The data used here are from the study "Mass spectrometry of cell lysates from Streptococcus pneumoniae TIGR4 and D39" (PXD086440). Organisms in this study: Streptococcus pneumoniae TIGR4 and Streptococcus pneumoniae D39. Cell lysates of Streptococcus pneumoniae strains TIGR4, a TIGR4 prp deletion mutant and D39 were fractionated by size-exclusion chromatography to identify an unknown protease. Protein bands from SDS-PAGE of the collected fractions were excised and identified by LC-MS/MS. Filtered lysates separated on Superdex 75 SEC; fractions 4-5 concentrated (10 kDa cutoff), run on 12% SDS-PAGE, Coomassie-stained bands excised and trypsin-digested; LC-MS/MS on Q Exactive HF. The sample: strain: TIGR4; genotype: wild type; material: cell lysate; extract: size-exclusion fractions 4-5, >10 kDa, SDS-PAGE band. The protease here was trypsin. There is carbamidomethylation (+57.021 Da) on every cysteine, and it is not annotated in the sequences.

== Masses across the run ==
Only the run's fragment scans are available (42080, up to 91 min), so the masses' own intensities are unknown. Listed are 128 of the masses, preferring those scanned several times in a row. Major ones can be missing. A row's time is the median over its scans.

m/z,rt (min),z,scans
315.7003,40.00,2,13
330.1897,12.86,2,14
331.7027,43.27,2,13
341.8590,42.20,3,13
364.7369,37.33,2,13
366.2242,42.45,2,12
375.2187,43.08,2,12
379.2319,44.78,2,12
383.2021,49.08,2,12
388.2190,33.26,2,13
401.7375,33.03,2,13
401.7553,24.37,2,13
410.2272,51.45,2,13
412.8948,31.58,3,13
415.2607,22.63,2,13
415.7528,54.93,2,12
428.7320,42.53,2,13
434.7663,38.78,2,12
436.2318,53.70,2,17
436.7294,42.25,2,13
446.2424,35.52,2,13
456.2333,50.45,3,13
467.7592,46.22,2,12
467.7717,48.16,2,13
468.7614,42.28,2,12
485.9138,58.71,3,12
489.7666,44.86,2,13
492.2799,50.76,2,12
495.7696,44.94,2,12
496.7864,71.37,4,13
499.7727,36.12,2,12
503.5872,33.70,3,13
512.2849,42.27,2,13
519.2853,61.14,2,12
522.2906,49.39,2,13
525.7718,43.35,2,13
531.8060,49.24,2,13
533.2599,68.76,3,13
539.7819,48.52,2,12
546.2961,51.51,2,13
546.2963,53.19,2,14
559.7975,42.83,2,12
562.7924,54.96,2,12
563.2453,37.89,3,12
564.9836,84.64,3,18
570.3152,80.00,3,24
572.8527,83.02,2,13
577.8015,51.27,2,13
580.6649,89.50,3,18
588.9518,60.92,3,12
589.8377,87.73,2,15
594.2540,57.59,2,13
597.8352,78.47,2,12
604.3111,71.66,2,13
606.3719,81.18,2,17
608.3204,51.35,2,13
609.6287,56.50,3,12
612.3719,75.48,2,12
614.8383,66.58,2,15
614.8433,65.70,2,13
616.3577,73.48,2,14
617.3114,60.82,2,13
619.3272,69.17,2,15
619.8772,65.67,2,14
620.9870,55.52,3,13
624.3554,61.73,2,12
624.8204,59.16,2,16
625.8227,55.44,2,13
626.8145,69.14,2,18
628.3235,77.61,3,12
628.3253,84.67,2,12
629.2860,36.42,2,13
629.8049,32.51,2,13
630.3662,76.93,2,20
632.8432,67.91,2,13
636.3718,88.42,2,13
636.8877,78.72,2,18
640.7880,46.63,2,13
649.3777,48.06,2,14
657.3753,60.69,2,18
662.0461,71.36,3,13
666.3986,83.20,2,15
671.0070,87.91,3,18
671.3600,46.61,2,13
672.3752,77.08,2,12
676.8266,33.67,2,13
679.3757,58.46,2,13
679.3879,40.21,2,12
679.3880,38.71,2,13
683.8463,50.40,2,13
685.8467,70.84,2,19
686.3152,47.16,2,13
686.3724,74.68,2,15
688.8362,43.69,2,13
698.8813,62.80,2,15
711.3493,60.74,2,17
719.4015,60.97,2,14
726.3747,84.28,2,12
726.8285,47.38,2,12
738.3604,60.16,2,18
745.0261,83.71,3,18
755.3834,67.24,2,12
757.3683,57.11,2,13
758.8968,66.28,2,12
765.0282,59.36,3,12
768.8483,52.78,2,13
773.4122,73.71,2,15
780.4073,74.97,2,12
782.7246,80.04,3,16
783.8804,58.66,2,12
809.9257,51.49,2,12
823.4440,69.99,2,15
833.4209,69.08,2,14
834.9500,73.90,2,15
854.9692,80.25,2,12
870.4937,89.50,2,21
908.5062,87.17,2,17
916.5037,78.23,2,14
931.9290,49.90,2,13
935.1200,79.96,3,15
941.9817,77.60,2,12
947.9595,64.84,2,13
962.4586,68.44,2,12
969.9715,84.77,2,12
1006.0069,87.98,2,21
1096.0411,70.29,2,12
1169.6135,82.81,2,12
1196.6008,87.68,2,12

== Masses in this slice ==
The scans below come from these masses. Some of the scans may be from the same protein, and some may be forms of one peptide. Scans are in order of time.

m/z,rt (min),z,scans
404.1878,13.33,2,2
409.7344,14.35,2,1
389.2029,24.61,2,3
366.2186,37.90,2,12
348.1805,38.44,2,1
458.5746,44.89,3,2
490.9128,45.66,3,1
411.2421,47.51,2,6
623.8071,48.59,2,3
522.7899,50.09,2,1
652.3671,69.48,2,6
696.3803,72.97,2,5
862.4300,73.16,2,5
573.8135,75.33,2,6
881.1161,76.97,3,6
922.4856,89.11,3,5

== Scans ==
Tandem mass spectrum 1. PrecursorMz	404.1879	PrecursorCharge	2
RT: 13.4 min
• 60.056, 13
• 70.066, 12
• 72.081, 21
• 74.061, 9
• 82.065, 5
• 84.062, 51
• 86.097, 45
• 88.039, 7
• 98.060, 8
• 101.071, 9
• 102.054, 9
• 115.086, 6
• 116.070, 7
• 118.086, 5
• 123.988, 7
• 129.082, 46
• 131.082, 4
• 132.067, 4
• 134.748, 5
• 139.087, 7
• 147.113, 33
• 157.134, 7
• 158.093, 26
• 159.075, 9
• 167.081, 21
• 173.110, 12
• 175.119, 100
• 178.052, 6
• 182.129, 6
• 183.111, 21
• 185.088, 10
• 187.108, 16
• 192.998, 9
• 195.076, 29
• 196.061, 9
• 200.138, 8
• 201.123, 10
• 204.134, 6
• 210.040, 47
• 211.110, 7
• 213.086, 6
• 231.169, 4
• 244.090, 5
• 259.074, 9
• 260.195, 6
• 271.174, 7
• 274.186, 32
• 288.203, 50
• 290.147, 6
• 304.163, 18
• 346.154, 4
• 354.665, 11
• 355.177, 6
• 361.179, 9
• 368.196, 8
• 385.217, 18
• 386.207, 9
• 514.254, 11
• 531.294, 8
Identified fragments: no assignments
Putative peptide: no confident match

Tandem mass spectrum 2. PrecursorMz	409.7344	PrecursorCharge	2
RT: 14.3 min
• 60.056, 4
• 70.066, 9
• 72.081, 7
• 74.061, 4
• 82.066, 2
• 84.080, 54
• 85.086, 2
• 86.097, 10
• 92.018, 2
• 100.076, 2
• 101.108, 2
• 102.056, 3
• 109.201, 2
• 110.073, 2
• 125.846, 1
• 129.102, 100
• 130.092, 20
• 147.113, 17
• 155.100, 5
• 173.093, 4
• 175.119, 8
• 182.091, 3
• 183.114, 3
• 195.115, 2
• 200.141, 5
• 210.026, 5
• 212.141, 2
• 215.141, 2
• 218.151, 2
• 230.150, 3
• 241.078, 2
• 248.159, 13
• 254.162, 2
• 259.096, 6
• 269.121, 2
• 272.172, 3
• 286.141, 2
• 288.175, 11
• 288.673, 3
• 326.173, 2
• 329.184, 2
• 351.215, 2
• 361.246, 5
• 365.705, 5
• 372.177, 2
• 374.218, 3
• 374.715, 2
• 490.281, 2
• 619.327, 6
Identified fragments:
mz,ion
147.113,y1 +K
248.159,y2 +T
361.246,y3 +L
490.281,y4 +E
619.327,y5 +E
374.218,y6++ +K
200.141,b2 +AK
329.184,b3 +E
129.102,y1-H2O
230.150,y2-H2O
365.705,y6-NH3++
183.114,b2-NH3
372.177,internal EEL
74.061,imm. T
84.080,imm. K-NH3
86.097,imm. L/I
101.108,imm. K
102.056,imm. E
Putative peptide: AKEELTK (near certain, 99%)

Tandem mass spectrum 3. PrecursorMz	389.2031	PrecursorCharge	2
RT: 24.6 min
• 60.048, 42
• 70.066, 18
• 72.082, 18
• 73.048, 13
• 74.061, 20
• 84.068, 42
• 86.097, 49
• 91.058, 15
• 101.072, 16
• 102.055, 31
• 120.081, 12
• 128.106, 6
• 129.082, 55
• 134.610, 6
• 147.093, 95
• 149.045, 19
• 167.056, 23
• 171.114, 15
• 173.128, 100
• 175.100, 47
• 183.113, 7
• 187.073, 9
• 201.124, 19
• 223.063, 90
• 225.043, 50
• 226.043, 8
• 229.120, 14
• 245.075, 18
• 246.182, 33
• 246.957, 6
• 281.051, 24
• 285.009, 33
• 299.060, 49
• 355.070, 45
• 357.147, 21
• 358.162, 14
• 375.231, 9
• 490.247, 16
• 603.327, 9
Identified fragments:
mz,ion
246.182,y2 +VK
375.231,y3 +E
490.247,y4 +D
603.327,y5 +L
72.082,imm. V
86.097,imm. L/I
102.055,imm. E
Putative peptide: SSLDEVK (very likely, 90%)

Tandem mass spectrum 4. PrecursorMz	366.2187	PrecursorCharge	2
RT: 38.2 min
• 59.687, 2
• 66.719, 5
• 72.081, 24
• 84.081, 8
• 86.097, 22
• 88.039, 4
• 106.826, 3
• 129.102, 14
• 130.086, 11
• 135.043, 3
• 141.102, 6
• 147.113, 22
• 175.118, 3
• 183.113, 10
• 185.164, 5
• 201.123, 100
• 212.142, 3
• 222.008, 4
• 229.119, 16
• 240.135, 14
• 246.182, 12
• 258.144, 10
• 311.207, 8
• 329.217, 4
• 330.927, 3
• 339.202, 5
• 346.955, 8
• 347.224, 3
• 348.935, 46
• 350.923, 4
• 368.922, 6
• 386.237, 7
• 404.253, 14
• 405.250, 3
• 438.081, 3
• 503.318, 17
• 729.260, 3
Identified fragments:
mz,ion
147.113,y1 +K
246.182,y2 +V
347.224,y3 +T
404.253,y4 +G
503.318,y5 +V
229.119,b2 +DL
129.102,y1-H2O
130.086,y1-NH3
329.217,y3-H2O
386.237,y4-H2O
88.039,a1
201.123,a2
240.135,internal VGT-H2O
258.144,internal VGT
72.081,imm. V
84.081,imm. K-NH3
86.097,imm. L/I
Putative peptide: DLVGTVK (near certain, 99%)

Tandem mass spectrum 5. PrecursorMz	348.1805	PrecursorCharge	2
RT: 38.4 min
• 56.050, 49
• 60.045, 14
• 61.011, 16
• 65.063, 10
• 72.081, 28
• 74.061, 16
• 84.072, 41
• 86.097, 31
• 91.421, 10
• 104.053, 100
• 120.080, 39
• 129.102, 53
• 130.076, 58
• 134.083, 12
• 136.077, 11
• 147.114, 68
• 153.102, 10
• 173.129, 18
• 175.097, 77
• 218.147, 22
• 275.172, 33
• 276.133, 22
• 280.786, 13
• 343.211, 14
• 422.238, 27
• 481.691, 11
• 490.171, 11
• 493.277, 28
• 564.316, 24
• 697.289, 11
Identified fragments:
mz,ion
147.114,y1 +K
218.147,y2 +A
275.172,y3 +G
422.238,y4 +F
493.277,y5 +A
564.316,y6 +A
129.102,y1-H2O
276.133,internal AFG
104.053,imm. M
120.080,imm. F
Putative peptide: MAAFGAK (near certain, 98%)

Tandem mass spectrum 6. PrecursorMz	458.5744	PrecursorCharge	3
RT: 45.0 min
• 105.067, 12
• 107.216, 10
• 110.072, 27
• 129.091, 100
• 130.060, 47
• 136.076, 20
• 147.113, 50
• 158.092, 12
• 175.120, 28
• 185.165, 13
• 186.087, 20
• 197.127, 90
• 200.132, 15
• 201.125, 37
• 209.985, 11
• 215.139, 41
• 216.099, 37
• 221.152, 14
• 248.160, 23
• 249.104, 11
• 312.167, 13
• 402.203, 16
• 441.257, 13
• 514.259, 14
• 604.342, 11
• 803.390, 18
Identified fragments: no assignments
Putative peptide: not identified

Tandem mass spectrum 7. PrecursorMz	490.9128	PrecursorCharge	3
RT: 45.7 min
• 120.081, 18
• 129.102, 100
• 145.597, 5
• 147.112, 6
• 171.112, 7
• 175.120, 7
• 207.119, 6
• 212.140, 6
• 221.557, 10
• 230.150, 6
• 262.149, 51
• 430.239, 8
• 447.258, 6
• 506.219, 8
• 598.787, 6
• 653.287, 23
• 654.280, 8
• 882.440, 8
Identified fragments:
mz,ion
175.120,y1 +R
262.149,y2 +S
506.219,y4 +ED
653.287,y5 +F
882.440,y7 +TK
120.081,imm. F
Putative peptide: FKPTDTKFEDSR (very likely, 90%)

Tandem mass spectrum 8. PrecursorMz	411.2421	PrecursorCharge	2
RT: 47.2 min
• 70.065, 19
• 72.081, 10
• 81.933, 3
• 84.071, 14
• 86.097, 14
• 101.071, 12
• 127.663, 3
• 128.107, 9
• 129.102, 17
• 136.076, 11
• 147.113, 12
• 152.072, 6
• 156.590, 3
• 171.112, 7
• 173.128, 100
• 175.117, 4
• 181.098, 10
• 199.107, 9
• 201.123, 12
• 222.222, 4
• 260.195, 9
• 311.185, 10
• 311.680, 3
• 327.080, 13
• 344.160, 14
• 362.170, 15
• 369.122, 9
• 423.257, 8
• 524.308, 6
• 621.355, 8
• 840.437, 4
Identified fragments:
mz,ion
147.113,y1 +K
260.195,y2 +L
423.257,y3 +Y
524.308,y4 +T
621.355,y5 +P
311.185,y5++
201.123,b2 +TV
129.102,y1-H2O
173.128,a2
171.112,internal PT-CO
181.098,internal PT-H2O
199.107,internal PT
344.160,internal PTY-H2O
362.170,internal PTY
70.065,imm. P
72.081,imm. V
86.097,imm. L/I
136.076,imm. Y
Putative peptide: TVPTYLK (near certain, 99%)

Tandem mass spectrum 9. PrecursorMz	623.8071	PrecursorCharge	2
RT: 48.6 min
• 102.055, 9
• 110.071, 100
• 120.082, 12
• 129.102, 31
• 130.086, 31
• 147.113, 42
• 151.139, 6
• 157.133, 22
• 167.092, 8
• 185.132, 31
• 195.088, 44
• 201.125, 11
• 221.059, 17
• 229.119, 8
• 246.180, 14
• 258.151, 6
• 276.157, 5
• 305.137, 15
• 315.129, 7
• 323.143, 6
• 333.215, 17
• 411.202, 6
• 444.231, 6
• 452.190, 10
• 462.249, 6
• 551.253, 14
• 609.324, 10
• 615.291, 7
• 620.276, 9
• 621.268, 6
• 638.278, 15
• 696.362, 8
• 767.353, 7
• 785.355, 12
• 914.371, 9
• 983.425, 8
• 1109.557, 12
Identified fragments:
mz,ion
147.113,y1 +K
246.180,y2 +V
333.215,y3 +S
462.249,y4 +E
609.324,y5 +F
696.362,y6 +S
1109.557,y10
195.088,b2 +HG
323.143,b3 +Q
452.190,b4 +E
551.253,b5 +V
638.278,b6 +S
785.355,b7 +F
129.102,y1-H2O
130.086,y1-NH3
305.137,b3-H2O
620.276,b6-H2O
621.268,b6-NH3
767.353,b7-H2O
983.425,b9-H2O
167.092,a2
615.291,p-NH3++
201.125,internal EV-CO
229.119,internal EV
315.129,internal GQE
102.055,imm. E
110.071,imm. H
120.082,imm. F
Putative peptide: HGQEVSFESVK (near certain, 99%)

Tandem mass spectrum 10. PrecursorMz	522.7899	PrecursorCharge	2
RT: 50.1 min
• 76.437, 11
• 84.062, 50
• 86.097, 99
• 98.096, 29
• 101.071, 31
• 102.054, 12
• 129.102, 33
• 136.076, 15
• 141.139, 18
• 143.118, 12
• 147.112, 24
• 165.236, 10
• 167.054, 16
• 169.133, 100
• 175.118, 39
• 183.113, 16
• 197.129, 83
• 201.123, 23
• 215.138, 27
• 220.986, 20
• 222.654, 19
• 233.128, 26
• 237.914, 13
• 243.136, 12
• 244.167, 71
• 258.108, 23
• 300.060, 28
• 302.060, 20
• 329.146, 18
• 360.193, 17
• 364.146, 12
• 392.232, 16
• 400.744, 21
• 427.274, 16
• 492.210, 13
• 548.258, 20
Identified fragments: no assignments
Putative peptide: no peptide assigned

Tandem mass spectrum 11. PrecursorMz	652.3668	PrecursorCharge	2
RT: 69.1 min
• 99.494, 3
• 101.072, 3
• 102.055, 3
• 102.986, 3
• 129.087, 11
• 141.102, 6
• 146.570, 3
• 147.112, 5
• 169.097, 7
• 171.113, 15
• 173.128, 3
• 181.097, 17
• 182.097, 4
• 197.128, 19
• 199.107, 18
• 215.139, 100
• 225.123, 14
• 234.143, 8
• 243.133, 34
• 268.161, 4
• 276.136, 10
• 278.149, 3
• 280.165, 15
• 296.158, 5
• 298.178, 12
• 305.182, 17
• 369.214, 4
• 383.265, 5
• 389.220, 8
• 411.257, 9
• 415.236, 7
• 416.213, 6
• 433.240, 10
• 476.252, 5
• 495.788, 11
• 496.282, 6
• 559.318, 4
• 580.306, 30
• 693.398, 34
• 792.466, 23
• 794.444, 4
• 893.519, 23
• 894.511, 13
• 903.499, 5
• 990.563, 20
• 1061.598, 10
Identified fragments:
mz,ion
147.112,y1 +K
234.143,y2 +S
305.182,y3 +A
433.240,y4 +Q
580.306,y5 +F
693.398,y6 +L
792.466,y7 +V
893.519,y8 +T
990.563,y9 +P
495.788,y9++
1061.598,y10 +A
243.133,b2 +EI
415.236,y4-H2O
416.213,y4-NH3
225.123,b2-H2O
296.158,b3-H2O
102.055,a1
215.139,a2
141.102,internal AP-CO
169.097,internal AP
171.113,internal PT-CO
181.097,internal PT-H2O
199.107,internal PT
276.136,internal FQ
280.165,internal PTV-H2O
298.178,internal PTV
369.214,internal APTV
389.220,internal LFQ
411.257,internal PTVL
101.072,imm. Q
Putative peptide: EIAPTVLFQASK (near certain, 99%)

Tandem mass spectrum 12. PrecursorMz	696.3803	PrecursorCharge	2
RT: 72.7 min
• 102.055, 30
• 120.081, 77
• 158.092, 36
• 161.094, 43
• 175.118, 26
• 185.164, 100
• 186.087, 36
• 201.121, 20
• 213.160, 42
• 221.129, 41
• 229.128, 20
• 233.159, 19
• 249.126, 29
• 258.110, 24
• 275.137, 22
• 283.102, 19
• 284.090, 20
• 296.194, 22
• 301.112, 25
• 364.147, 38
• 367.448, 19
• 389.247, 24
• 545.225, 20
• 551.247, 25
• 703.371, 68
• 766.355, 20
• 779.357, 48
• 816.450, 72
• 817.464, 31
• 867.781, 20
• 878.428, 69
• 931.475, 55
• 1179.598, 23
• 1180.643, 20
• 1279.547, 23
Identified fragments:
mz,ion
175.118,y1 +R
389.247,y3 +TI
703.371,y7
816.450,y8 +L
931.475,y9 +D
1179.598,y11 +TF
213.160,b2 +IV
158.092,y1-NH3
296.194,b3-H2O
185.164,a2
201.121,internal VT
364.147,internal TFD
120.081,imm. F
Putative peptide: IVTFDLGAADTIR (near certain, 99%)

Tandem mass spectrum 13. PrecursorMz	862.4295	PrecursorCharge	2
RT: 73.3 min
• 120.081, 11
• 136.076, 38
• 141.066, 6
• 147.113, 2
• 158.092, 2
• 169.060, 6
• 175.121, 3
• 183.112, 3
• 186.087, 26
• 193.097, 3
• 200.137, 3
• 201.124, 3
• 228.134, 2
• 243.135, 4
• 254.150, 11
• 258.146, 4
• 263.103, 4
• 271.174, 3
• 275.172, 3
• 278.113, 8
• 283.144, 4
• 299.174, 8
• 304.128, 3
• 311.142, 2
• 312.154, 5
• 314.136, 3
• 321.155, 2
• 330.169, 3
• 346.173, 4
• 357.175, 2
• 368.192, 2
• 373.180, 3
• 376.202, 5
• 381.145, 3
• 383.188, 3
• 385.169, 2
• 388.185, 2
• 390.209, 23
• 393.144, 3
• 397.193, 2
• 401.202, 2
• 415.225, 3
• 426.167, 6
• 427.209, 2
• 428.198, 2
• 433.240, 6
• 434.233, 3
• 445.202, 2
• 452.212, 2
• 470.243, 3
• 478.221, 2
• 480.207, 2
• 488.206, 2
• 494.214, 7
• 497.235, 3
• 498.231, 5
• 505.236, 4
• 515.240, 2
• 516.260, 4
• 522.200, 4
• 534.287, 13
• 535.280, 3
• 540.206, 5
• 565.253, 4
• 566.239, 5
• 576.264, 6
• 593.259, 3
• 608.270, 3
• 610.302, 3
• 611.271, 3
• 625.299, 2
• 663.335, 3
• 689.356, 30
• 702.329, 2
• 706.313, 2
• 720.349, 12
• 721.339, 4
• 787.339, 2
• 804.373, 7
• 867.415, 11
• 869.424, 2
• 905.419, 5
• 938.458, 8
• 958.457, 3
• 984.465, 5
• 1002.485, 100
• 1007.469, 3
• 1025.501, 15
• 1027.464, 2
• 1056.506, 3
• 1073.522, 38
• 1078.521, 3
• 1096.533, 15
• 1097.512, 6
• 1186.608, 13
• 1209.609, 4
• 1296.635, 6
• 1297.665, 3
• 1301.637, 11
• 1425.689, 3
Identified fragments:
mz,ion
147.113,y1 +K
275.172,y2 +Q
433.240,y4 +GT
534.287,y5 +T
663.335,y6 +E
720.349,y7 +G
867.415,y8 +F
938.458,y9 +A
1025.501,y10 +S
1096.533,y11 +A
1209.609,y12 +L
1296.635,y13 +S
1425.689,y14 +E
186.087,b2 +AN
299.174,b3 +I
515.240,b5 +ES
258.146,y2-NH3
415.225,y4-H2O
702.329,y7-H2O
1007.469,y10-H2O
1078.521,y11-H2O
169.060,b2-NH3
497.235,b5-H2O
158.092,a2
271.174,a3
357.175,internal NIE
388.185,internal TGTQ
401.202,internal ESLA
120.081,imm. F
Putative peptide: ANIESLASAFGETGTQK (near certain, 99%)
Apparently also in the isolation window: GGYFDLAPTDLADNTR, 2+, precursor 863.40. Ions: b3 278.113, y3 390.209, y4 505.236, b5 540.206, y6 689.356, y9 1002.485, y10 1073.522, y11 1186.608, y12 1301.637

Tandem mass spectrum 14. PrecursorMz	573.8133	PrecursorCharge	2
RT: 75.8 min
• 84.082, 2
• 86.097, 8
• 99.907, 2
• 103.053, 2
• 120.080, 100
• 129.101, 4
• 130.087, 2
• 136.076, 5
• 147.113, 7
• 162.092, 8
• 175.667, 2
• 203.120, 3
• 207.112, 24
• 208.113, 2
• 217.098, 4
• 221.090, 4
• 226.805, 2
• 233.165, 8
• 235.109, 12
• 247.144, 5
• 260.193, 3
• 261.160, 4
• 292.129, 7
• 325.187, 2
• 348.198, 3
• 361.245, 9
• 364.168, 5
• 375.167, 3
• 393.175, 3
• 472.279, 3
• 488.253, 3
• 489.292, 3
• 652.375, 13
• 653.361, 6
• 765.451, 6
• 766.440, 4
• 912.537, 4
Identified fragments:
mz,ion
147.113,y1 +K
260.193,y2 +L
361.245,y3 +T
652.375,y5 +YQ
765.451,y6 +L
235.109,b2 +FS
129.101,y1-H2O
130.087,y1-NH3
472.279,y4-NH3
217.098,b2-H2O
364.168,b3-H2O
207.112,a2
233.165,internal FL-CO
261.160,internal FL
292.129,internal YQ
375.167,internal YQT-H2O
393.175,internal YQT
84.082,imm. K-NH3
86.097,imm. L/I
120.080,imm. F
136.076,imm. Y
208.113,a2 M+1
Putative peptide: FSFLYQTLK (near certain, 99%)

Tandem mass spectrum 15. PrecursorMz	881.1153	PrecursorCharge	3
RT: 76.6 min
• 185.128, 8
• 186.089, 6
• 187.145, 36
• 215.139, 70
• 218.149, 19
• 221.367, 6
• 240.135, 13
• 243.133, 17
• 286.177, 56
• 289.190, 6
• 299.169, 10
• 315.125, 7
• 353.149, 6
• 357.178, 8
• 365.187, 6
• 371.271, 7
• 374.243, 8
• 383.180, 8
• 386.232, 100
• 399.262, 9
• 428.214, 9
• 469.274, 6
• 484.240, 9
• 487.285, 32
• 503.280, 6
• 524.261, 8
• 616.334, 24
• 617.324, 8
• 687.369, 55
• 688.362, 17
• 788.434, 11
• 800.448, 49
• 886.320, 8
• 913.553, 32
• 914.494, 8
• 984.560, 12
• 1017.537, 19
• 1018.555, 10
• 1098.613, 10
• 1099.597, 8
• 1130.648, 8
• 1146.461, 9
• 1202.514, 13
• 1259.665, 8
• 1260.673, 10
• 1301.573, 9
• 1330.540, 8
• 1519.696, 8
Identified fragments:
mz,ion
218.149,y2 +AK
289.190,y3 +A
386.232,y4 +P
487.285,y5 +T
616.334,y6 +E
687.369,y7 +A
800.448,y8 +I
913.553,y9 +L
984.560,y10 +A
1098.613,y11 +N
215.139,b2 +TL
286.177,b3 +A
399.262,b4 +I
1202.514,b13
1301.573,b14 +V
469.274,y5-H2O
187.145,a2
185.128,internal LA
186.089,internal NA
240.135,internal PAA
243.133,internal LE
299.169,internal NAL
357.178,internal LEN
428.214,internal LENA
Putative peptide: TLAIGGDNSSNDGVLENALIAETPAAK (near certain, 99%)

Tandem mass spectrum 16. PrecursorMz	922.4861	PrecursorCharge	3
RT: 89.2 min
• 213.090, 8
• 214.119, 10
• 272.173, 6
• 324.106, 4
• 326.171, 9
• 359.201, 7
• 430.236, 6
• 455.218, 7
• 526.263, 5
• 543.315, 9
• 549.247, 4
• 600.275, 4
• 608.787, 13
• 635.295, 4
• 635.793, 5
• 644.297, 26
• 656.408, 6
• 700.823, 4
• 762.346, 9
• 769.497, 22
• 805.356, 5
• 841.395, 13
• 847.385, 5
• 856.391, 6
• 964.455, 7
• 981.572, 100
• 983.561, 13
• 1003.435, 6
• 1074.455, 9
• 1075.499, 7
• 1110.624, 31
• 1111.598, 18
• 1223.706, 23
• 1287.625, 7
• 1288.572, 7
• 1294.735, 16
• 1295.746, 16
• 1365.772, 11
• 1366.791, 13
Identified fragments:
mz,ion
272.173,y2 +PR
359.201,y3 +S
430.236,y4 +A
543.315,y5 +I
656.408,y6 +I
769.497,y7 +L
981.572,y9 +PD
1110.624,y10 +E
1223.706,y11 +L
1294.735,y12 +A
1365.772,y13 +A
214.119,b2 +NV
762.346,b7
608.787,b11++
644.297,b12++ +A
841.395,b8-H2O
600.275,b11-NH3++
635.295,b12-H2O++
635.793,b12-NH3++
326.171,internal PDL
1295.746,y12 M+1
Putative peptide: NVGSM[+15.9949]KEPDLEAIAALEPDLIIASPR (near certain, 99%)

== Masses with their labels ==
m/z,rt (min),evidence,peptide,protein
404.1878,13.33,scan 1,unknown,-
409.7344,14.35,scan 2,AKEELTK,"Iron-compound ABC transporter, iron-compound-binding protein (A0A0H2URK5)"
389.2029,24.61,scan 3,SSLDEVK,"Iron-compound ABC transporter, iron-compound-binding protein (A0A0H2URK5)"
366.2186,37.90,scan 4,DLVGTVK,"Iron-compound ABC transporter, iron-compound-binding protein (A0A0H2URK5)"
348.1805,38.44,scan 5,MAAFGAK,"Iron-compound ABC transporter, iron-compound-binding protein (A0A0H2URK5)"
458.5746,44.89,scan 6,unknown,-
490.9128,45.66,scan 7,FKPTDTKFEDSR,"Iron-compound ABC transporter, iron-compound-binding protein (A0A0H2URK5)"
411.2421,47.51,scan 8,TVPTYLK,"Iron-compound ABC transporter, iron-compound-binding protein (A0A0H2URK5)"
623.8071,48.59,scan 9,HGQEVSFESVK,"Iron-compound ABC transporter, iron-compound-binding protein (A0A0H2URK5)"
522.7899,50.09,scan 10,unknown,-
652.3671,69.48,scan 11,EIAPTVLFQASK,"Iron-compound ABC transporter, iron-compound-binding protein (A0A0H2URK5)"
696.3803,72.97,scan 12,IVTFDLGAADTIR,"Iron-compound ABC transporter, iron-compound-binding protein (A0A0H2URK5)"
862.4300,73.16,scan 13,ANIESLASAFGETGTQK,"Iron-compound ABC transporter, iron-compound-binding protein (A0A0H2URK5)"
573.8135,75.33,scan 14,FSFLYQTLK,"Iron-compound ABC transporter, iron-compound-binding protein (A0A0H2URK5)"
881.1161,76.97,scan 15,TLAIGGDNSSNDGVLENALIAETPAAK,"Iron-compound ABC transporter, iron-compound-binding protein (A0A0H2URK5)"
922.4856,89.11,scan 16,NVGSM[+15.9949]KEPDLEAIAALEPDLIIASPR,"Iron-compound ABC transporter, iron-compound-binding protein (A0A0H2URK5)"

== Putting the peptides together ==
- Scans 2, 3, 4, 5, 7, 8, 9, 11, 12, 13, 14, 15 and 16: 13 peptides of Iron-compound ABC transporter, iron-compound-binding protein (SP_1872, A0A0H2URK5). These scans cover residues 46-52, 60-72, 87-126, 136-147, 156-179, 208-214, 217-248 and 261-287 of its 321 residues.